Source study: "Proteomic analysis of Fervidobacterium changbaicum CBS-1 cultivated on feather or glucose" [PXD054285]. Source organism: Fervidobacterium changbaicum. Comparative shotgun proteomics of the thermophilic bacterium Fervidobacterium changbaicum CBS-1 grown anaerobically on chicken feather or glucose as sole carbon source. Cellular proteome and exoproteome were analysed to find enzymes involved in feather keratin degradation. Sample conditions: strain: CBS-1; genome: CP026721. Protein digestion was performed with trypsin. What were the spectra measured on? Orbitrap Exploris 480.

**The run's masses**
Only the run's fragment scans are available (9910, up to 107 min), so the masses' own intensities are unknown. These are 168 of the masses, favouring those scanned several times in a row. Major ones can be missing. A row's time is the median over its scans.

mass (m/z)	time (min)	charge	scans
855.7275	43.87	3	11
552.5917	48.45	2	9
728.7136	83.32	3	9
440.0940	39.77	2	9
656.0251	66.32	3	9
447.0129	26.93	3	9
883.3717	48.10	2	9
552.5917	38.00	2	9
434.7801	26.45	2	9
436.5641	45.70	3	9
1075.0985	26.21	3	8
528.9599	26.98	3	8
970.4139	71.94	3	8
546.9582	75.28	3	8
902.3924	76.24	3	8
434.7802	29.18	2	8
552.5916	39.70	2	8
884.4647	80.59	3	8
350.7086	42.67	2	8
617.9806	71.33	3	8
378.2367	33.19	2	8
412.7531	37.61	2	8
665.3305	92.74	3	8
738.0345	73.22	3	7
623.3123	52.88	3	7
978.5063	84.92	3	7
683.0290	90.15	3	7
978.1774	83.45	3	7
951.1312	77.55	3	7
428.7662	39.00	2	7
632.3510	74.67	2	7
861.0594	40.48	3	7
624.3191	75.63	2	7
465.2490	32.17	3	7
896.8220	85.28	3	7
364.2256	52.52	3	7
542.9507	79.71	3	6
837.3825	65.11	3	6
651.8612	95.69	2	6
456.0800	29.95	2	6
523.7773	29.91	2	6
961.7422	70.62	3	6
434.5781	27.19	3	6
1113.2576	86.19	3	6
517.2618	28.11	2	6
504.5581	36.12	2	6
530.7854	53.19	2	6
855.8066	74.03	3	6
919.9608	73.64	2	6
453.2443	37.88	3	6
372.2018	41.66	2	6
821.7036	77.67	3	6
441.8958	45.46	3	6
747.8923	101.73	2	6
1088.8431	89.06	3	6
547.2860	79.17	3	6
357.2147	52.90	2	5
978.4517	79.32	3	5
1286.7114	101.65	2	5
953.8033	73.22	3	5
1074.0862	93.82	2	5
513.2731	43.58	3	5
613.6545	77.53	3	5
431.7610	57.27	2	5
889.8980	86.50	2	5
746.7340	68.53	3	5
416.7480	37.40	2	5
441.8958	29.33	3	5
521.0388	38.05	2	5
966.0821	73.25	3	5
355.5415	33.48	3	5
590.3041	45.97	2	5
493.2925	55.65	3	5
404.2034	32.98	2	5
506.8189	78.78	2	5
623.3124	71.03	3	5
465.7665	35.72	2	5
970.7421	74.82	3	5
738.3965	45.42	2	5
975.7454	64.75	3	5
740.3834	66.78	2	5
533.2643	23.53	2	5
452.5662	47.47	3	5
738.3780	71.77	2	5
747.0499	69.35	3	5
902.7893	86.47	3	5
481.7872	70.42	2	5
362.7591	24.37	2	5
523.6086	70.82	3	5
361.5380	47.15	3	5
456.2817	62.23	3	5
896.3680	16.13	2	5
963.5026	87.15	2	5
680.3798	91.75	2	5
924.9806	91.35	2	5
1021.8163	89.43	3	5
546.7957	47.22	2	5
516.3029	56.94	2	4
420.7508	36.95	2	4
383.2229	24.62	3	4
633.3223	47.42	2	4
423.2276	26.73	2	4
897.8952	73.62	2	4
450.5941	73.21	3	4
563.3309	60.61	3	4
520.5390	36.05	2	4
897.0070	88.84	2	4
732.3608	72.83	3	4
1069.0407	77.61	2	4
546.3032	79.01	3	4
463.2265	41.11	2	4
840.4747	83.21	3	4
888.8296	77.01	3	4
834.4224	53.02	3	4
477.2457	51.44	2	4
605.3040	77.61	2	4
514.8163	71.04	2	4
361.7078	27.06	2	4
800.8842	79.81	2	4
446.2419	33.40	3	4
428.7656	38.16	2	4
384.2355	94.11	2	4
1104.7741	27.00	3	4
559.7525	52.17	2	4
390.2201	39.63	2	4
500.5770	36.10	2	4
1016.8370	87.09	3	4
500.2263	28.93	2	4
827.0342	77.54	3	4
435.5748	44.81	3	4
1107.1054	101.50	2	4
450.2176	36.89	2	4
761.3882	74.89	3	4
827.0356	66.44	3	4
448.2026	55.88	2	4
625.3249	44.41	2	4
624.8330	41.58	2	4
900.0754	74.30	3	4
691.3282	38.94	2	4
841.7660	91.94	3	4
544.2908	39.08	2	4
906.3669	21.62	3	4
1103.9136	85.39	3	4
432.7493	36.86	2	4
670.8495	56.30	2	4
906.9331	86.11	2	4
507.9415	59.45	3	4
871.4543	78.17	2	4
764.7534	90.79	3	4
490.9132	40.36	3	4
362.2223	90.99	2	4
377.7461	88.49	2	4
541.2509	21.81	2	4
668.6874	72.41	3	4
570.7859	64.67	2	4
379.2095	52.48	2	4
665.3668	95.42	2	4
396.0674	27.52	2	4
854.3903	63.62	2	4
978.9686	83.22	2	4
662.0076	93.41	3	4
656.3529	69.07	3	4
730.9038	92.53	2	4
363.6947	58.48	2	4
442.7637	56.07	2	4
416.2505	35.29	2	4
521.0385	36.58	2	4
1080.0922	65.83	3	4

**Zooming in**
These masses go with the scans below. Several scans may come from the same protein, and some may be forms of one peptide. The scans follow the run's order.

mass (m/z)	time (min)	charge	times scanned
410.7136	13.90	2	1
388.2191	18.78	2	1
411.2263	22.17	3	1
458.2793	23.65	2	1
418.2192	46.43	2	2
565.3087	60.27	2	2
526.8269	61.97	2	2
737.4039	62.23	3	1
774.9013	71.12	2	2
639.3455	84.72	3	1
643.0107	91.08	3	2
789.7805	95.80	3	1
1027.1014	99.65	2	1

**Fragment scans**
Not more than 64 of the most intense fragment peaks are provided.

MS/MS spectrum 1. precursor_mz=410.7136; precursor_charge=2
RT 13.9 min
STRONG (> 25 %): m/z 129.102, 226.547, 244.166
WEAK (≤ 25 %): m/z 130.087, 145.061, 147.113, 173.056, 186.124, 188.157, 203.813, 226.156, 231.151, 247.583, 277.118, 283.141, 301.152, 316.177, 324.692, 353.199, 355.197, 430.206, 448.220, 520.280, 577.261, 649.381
Interpreted peaks:
- 147.113: y1 +K
- 244.166: y2 +P
- 520.280: y4 +FE
- 324.692: y5++ +K
- 353.199: y6++ +G
- 173.056: b2 +DG
- 301.152: b3 +K
- 448.220: b4 +F
- 577.261: b5 +E
- 129.102: y1-H2O
- 130.087: y1-NH3
- 226.156: y2-H2O
- 355.197: y3-H2O
- 316.177: y5-NH3++
- 283.141: b3-H2O
- 430.206: b4-H2O
- 145.061: a2
- 186.124: int(GK)
- 277.118: int(FE)
Matches:
1. DGKFEPK - 0.99

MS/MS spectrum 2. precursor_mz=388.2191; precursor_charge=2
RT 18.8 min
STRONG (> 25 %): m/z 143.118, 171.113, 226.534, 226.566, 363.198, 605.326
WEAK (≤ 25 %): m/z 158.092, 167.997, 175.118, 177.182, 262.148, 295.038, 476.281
Interpreted peaks:
- 175.118: y1 +R
- 262.148: y2 +S
- 363.198: y3 +T
- 476.281: y4 +I
- 605.326: y5 +E
- 171.113: b2 +AV
- 158.092: y1-NH3
- 143.118: a2
Matches:
1. AVEITSR - 0.99

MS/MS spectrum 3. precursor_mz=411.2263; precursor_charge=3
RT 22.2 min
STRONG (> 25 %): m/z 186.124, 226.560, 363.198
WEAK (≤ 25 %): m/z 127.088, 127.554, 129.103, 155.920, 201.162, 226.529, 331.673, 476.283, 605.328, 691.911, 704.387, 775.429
Relative to scan 2, this peptide measures about 456.23 Da heavier. The peaks in common include that scan's y3, y4 and y5.
Interpreted peaks:
- 363.198: y3 +TSR
- 476.283: y4 +I
- 605.328: y5 +E
- 704.387: y6 +V
- 775.429: y7 +A
- 186.124: a2
Matches:
1. NVDKAVEITSR - 0.99

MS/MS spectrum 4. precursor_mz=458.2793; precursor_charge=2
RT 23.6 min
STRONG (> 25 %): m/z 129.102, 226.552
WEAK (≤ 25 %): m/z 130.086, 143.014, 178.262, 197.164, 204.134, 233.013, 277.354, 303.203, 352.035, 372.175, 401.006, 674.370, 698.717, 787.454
Interpreted peaks:
- 204.134: y2 +GK
- 303.203: y3 +V
- 674.370: y6 +EEL
- 787.454: y7 +L
- 129.102: y1-H2O
- 130.086: y1-NH3
- 372.175: int(LEE)
Matches:
1. KLEELVGK - 0.90
2. KIEEVLGK - 0.05

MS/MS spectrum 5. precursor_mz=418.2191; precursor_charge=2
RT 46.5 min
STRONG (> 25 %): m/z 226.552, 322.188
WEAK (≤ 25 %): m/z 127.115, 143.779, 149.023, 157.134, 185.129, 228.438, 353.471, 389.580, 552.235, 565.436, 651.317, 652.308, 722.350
Interpreted peaks:
- 651.317: y5
- 722.350: y6 +A
- 185.129: b2 +LA
- 157.134: a2
Matches:
1. LAEEFAR - 0.90

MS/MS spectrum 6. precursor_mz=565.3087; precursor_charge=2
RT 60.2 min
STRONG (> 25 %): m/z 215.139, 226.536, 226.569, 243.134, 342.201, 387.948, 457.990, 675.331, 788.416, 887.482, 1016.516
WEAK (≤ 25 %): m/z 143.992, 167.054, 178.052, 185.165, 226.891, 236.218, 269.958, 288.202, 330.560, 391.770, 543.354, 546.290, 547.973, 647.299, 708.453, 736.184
Interpreted peaks:
- 788.416: y7
- 887.482: y8 +V
- 243.134: b2 +EL
- 342.201: b3 +V
- 215.139: a2
Matches:
1. ELVAQALEEK - 0.60

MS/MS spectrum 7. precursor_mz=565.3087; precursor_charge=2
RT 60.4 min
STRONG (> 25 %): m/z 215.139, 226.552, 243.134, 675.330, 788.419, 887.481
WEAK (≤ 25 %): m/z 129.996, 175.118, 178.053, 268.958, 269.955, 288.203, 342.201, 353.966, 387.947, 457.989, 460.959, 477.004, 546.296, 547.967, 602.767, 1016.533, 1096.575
Interpreted peaks:
- 788.419: y7
- 887.481: y8 +V
- 243.134: b2 +EL
- 342.201: b3 +V
- 215.139: a2
Matches:
1. ELVAQALEEK - 0.60

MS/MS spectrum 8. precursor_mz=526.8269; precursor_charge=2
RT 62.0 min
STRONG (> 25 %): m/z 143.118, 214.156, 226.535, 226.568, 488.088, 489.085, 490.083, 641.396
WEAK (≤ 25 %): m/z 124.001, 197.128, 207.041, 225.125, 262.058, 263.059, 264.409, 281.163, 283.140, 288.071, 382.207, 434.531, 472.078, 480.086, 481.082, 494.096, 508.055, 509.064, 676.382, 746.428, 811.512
Interpreted peaks:
- 641.396: y6
- 811.512: y8 +GI
- 225.125: b2-NH3
- 281.163: b3-H2O
- 676.382: b7-H2O
- 214.156: a2
- 283.140: int(PAN)
- 382.207: int(PANV)
Matches:
1. QLGIPANVLK - 0.60

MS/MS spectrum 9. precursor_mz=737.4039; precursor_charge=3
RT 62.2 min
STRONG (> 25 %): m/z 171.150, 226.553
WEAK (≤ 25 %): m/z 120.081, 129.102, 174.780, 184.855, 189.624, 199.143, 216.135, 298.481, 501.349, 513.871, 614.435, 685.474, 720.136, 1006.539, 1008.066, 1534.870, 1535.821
Interpreted peaks:
- 501.349: y4
- 614.435: y5 +I
- 685.474: y6 +A
- 1006.539: y17++
- 199.143: b2 +VV
- 129.102: y1-H2O
- 171.150: a2
- 120.081: imm. F
Matches:
1. VVDFSKPYFEANQAIVVRK - 0.60

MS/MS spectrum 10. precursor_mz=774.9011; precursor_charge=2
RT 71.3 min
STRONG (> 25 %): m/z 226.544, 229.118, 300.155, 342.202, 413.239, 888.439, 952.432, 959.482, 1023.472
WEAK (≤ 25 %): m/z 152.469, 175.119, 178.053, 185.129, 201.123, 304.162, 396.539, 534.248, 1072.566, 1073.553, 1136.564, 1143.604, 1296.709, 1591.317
Interpreted peaks:
- 175.119: y1 +R
- 304.162: y2 +E
- 534.248: y4 +TE
- 952.432: y8
- 1023.472: y9 +A
- 1136.564: y10 +I
- 229.118: b2 +ID
- 342.202: b3 +L
- 413.239: b4 +A
- 888.439: y8-CH4SO
- 959.482: y9-CH4SO
- 1072.566: y10-CH4SO
- 1143.604: y11-CH4SO
- 201.123: a2
- 185.129: int(LA)
- 300.155: int(DLA)
Matches:
1. IDLAIAGM[Oxidation]TITEER - 0.99

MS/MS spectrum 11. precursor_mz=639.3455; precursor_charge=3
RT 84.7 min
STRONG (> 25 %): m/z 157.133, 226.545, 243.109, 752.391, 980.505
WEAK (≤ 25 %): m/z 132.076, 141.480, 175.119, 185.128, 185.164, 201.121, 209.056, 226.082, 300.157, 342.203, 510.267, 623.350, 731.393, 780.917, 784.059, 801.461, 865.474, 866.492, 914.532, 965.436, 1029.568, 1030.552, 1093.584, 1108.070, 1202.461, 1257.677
Interpreted peaks:
- 175.119: y1 +R
- 801.461: y7
- 914.532: y8 +I
- 1029.568: y9 +D
- 1257.677: y11 +DI
- 731.393: y13++ +GF
- 780.917: y14++ +V
- 243.109: b2 +NQ
- 226.082: b2-NH3
- 300.157: int(DIA)
- 342.203: int(IDI)
Matches:
1. NQIVGFDIDIANELAKR - 0.99
Probable co-eluting peptide: LALDLEIATYR/2 at m/z 639.36, with b2 185.128, y4 510.267, y5 623.350, y6 752.391, y7 865.474, y8 980.505, y9 1093.584

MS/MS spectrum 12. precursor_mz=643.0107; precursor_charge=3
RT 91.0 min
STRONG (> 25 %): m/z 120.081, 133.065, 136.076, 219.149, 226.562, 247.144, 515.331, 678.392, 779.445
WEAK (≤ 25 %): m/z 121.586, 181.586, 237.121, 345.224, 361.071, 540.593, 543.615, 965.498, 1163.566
Interpreted peaks:
- 345.224: y3 +AVR
- 515.331: y5 +GI
- 678.392: y6 +Y
- 779.445: y7 +T
- 965.498: y9 +GE
- 247.144: b2 +FV
- 1163.566: y11-H2O
- 219.149: a2
- 120.081: imm. F
- 136.076: imm. Y
Matches:
1. FVISSVIDTGETYGIAVR - 0.90

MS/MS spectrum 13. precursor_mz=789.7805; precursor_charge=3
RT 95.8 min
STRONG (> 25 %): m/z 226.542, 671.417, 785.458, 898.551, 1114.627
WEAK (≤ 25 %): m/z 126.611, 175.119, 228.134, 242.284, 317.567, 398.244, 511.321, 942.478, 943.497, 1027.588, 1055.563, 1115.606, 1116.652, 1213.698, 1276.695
Interpreted peaks:
- 175.119: y1 +R
- 671.417: y6
- 785.458: y7 +N
- 898.551: y8 +I
- 1027.588: y9 +E
- 1114.627: y10 +S
- 1213.698: y11 +V
- 398.244: b4
- 511.321: b5 +L
- 942.478: b10
- 1055.563: b11 +L
- 228.134: int(VQ)
Matches:
1. VAVQLGTTGDLVVSEINGIQVVR - 0.99

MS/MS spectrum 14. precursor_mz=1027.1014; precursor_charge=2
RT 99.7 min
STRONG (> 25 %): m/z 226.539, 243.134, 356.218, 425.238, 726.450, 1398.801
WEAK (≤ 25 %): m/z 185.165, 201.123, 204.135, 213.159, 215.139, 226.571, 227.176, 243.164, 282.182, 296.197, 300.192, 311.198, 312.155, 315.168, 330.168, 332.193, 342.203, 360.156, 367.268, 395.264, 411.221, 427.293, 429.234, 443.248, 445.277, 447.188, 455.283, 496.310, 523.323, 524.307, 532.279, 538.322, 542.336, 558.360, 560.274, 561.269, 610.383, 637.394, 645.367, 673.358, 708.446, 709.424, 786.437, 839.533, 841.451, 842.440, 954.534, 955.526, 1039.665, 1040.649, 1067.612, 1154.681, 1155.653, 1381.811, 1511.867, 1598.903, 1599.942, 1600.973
Interpreted peaks:
- 204.135: y2 +GK
- 332.193: y3 +Q
- 445.277: y4 +L
- 558.360: y5 +L
- 726.450: y7 +PA
- 839.533: y8 +I
- 1154.681: y11 +DSL
- 1398.801: y13 +PF
- 1511.867: y14 +L
- 1598.903: y15 +S
- 243.134: b2 +LE
- 356.218: b3 +I
- 455.283: b4 +V
- 315.168: y3-NH3
- 709.424: y7-NH3
- 524.307: b5-H2O
- 637.394: b6-H2O
- 215.139: a2
- 427.293: a4
- 185.165: int(IV-CO)
- 201.123: int(SL)
- 213.159: int(IV)
- 227.176: int(LI)
- 282.182: int(IPA)
- 300.192: int(IVS)
- 342.203: int(EIV)
- 360.156: int(PFD)
- 395.264: int(LIPA)
- 429.234: int(EIVS)
- 447.188: int(PFDS)
- 523.323: int(PALLQ)
- 560.274: int(PFDSL)
- 673.358: int(PFDSLI)
Matches:
1. LEIVSLPFDSLIPALLQGK - 0.99

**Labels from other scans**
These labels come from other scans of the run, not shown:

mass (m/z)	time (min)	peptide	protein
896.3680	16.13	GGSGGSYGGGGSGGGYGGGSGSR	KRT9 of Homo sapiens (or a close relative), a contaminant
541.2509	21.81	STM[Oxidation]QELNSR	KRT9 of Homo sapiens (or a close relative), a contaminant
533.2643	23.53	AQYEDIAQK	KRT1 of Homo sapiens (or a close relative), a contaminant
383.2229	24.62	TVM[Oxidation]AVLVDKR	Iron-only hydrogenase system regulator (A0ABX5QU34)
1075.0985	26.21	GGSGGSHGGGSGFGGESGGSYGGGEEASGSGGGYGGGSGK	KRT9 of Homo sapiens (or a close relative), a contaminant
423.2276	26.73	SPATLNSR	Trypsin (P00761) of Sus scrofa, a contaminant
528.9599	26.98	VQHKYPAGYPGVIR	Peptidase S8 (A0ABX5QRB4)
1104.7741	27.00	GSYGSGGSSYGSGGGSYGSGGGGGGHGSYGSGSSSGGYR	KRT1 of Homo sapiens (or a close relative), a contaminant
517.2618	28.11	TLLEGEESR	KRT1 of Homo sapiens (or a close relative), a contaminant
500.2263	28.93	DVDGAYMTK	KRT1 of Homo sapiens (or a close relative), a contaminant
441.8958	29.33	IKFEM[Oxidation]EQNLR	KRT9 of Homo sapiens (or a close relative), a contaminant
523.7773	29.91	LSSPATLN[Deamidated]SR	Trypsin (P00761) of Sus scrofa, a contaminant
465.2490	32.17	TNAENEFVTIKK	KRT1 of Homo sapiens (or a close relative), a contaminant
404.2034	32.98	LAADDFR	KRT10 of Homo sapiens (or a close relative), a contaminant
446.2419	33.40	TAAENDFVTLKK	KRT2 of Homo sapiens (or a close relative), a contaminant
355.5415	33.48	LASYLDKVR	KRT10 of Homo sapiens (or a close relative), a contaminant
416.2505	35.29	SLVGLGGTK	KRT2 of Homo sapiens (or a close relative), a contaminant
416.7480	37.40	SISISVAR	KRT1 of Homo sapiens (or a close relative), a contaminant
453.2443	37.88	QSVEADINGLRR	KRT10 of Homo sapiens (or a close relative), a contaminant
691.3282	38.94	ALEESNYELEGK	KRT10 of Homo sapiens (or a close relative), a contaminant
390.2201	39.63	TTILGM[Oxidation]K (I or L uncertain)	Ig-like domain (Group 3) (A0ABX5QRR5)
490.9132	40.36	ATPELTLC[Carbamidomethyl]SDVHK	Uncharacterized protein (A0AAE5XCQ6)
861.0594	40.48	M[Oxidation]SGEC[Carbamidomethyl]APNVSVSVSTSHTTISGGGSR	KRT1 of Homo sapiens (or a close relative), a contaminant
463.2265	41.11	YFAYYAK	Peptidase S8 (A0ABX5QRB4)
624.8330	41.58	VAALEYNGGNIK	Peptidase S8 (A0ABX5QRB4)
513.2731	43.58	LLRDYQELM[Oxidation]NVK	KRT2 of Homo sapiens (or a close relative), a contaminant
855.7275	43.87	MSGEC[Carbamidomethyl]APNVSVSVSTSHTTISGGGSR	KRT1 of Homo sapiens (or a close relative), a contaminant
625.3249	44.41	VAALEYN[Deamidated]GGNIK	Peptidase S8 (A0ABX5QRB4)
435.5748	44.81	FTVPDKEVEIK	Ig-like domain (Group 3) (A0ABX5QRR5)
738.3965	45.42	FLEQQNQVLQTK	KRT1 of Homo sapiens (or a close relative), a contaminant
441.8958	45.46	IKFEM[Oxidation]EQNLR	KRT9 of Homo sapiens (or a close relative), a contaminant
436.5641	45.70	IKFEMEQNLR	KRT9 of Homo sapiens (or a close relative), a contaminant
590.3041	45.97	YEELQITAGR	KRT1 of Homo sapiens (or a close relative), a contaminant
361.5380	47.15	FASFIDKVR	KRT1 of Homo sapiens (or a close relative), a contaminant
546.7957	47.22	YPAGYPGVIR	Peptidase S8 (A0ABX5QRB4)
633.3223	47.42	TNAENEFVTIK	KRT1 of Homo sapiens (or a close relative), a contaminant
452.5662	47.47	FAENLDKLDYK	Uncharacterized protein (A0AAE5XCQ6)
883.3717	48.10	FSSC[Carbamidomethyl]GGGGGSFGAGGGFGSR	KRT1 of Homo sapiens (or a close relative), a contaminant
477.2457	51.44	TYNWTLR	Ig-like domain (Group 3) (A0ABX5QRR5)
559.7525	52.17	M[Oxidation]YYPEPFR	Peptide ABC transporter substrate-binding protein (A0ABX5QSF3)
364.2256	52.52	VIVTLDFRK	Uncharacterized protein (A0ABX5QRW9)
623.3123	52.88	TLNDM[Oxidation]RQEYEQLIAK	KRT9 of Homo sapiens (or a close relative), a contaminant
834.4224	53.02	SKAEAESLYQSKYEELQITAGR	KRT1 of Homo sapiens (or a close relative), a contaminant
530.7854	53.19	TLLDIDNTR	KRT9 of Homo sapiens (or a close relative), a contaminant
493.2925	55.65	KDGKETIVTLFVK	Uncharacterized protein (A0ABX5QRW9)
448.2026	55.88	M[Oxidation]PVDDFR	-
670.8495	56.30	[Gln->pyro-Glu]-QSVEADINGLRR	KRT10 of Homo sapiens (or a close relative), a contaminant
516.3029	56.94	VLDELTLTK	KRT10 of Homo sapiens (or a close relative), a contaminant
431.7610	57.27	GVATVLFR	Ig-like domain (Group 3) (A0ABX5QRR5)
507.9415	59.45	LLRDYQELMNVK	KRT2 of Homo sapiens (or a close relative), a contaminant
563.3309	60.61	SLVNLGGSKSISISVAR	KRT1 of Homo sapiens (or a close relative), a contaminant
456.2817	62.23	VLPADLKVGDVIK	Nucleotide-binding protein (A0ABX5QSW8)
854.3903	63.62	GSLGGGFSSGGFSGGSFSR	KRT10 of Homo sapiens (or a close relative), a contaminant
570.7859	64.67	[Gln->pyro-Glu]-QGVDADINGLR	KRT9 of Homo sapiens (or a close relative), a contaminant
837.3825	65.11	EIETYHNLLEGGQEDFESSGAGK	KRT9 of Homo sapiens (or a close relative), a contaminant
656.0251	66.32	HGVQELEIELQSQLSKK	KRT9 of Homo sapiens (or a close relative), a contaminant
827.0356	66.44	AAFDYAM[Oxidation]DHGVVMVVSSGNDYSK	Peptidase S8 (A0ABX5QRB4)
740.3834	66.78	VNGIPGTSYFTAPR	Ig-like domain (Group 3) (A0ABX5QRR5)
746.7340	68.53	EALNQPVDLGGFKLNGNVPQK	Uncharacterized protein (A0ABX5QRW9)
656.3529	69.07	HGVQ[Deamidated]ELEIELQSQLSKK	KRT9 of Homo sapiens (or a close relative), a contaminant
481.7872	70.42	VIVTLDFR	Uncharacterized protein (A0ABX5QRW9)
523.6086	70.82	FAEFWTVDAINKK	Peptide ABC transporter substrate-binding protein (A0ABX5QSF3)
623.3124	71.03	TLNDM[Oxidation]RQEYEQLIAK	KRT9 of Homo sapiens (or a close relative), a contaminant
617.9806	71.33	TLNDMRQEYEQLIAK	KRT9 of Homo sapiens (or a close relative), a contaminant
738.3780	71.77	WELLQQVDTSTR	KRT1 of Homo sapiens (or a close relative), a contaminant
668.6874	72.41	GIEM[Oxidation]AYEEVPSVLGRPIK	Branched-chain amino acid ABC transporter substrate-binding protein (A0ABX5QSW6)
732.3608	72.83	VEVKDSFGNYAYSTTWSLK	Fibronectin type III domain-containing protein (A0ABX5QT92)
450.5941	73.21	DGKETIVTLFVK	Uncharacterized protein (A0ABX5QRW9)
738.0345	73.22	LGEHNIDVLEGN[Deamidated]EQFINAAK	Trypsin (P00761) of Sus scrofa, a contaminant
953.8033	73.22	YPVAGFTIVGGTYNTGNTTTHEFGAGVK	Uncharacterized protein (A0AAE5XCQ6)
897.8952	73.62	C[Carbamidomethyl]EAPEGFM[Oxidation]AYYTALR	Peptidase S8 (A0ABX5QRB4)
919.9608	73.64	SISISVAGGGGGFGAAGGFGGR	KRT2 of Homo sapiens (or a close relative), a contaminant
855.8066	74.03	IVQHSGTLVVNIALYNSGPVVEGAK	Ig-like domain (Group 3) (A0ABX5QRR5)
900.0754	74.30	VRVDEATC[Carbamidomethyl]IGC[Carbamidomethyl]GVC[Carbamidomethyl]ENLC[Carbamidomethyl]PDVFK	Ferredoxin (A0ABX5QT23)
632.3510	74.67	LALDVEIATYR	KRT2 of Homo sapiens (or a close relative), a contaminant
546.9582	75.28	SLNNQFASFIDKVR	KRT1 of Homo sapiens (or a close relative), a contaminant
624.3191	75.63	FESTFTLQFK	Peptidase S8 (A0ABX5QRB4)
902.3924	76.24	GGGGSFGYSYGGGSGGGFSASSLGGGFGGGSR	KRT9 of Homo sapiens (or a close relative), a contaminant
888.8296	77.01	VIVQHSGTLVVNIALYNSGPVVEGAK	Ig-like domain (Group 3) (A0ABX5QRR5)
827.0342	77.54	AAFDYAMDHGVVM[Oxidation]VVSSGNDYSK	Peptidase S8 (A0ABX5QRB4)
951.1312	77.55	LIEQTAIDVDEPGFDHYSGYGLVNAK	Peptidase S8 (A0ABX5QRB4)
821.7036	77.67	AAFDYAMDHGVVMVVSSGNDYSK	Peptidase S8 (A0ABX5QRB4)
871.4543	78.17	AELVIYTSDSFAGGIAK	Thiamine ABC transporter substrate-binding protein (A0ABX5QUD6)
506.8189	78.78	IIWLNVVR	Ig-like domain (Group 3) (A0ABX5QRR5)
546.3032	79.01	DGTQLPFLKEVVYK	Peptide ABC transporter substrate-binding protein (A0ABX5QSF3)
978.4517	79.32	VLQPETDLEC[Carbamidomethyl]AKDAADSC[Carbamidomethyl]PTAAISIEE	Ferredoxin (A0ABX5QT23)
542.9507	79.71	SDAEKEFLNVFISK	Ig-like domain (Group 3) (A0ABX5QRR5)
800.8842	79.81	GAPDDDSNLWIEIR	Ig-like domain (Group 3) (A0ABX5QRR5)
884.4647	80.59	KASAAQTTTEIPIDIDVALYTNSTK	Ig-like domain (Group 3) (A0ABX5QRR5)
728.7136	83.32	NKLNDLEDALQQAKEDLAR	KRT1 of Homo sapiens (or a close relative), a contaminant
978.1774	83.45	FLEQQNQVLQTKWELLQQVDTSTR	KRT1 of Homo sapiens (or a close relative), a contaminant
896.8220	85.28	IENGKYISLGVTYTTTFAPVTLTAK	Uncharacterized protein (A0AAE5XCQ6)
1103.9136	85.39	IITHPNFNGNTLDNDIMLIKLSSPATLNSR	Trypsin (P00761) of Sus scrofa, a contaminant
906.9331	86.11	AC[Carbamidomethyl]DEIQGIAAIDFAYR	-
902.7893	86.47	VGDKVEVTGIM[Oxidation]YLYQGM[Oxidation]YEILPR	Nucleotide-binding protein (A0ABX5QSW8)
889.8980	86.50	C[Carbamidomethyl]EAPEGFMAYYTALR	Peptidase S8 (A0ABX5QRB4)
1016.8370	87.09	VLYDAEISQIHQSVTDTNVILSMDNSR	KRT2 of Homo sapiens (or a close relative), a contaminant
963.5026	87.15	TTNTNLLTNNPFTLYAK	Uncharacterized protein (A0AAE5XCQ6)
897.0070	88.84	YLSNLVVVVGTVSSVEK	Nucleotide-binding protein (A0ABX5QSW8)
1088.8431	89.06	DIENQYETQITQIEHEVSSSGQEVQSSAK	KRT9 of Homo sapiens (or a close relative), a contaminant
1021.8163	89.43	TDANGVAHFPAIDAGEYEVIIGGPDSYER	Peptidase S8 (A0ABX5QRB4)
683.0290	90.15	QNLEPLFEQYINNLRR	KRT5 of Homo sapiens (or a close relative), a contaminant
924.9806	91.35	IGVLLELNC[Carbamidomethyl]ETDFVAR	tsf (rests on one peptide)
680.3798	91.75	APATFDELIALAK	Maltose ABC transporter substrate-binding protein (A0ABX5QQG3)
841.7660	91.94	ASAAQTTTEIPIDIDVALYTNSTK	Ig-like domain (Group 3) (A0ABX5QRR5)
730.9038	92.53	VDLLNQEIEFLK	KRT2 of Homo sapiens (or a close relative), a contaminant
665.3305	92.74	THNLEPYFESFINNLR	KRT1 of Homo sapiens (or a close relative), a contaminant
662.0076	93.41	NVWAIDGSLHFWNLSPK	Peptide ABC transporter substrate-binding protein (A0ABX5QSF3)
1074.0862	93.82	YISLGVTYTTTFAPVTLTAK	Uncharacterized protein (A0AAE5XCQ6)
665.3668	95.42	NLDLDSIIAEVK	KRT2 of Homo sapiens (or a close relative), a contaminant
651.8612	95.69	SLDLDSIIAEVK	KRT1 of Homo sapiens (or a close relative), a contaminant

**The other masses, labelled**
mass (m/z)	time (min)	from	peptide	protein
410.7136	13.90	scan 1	DGKFEPK	Basic amino acid ABC transporter substrate-binding protein (A0ABX5QR36)
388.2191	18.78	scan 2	AVEITSR	ABC transporter substrate-binding protein (A0AAE5XD45)
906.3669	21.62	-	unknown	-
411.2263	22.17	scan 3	NVDKAVEITSR	ABC transporter substrate-binding protein (A0AAE5XD45)
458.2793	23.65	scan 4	KLEELVGK	Basic amino acid ABC transporter substrate-binding protein (A0ABX5QR36)
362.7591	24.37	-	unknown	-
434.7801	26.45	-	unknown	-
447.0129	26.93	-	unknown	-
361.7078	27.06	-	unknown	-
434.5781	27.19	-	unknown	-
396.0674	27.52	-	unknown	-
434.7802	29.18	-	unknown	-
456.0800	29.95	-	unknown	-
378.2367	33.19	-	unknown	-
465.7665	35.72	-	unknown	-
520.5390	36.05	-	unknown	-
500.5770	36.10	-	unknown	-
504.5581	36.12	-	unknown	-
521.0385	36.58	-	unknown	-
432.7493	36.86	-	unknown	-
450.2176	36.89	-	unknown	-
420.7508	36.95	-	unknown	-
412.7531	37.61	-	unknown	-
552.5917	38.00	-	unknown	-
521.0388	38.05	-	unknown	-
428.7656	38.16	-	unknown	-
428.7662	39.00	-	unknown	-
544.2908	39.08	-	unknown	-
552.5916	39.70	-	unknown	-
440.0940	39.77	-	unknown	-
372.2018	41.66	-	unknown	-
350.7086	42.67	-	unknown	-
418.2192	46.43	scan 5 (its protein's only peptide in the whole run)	LAEEFAR	HD domain-containing protein (A0AAE5XAD1) (rests on one peptide)
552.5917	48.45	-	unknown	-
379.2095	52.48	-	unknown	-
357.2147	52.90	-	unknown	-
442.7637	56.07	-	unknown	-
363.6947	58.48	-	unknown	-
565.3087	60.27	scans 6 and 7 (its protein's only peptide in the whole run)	ELVAQALEEK (uncertain)	ispG, if the peptide is right (rests on one peptide)
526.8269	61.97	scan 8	QLGIPANVLK (uncertain)	ABC transporter substrate-binding protein (A0AAE5XD45), if the peptide is right
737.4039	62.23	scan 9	VVDFSKPYFEANQAIVVRK (uncertain)	Basic amino acid ABC transporter substrate-binding protein (A0ABX5QR36), if the peptide is right
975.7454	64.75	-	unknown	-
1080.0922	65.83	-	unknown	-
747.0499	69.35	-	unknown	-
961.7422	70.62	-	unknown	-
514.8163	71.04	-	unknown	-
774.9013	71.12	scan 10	IDLAIAGM[Oxidation]TITEER	Basic amino acid ABC transporter substrate-binding protein (A0ABX5QR36)
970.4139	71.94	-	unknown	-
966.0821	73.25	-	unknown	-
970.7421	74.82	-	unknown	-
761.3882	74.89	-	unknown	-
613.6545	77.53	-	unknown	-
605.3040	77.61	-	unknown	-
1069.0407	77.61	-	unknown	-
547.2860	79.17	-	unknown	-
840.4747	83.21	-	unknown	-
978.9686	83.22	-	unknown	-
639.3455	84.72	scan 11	NQIVGFDIDIANELAKR	Basic amino acid ABC transporter substrate-binding protein (A0ABX5QR36)
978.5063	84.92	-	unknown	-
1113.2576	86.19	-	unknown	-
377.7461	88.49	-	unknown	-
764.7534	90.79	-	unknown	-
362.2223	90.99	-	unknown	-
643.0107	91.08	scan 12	FVISSVIDTGETYGIAVR	Basic amino acid ABC transporter substrate-binding protein (A0ABX5QR36)
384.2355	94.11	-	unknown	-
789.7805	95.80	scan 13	VAVQLGTTGDLVVSEINGIQVVR	Basic amino acid ABC transporter substrate-binding protein (A0ABX5QR36)
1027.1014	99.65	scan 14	LEIVSLPFDSLIPALLQGK	Basic amino acid ABC transporter substrate-binding protein (A0ABX5QR36)
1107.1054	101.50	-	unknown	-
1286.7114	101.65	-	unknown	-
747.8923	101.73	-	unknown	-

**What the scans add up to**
- Scans 1, 4, 10, 11, 12, 13 and 14: 7 peptides of Basic amino acid ABC transporter substrate-binding protein (CBS1_03555, A0ABX5QR36). These scans cover residues 52-68, 73-105, 127-141, 143-165 and 201-218 of its 250 residues. Scan 9 may belong here too.
- Scans 2 and 3: 2 peptides of ABC transporter substrate-binding protein (CBS1_09560, A0AAE5XD45). These scans cover residues 244-254 of its 312 residues. Scan 8 may belong here too.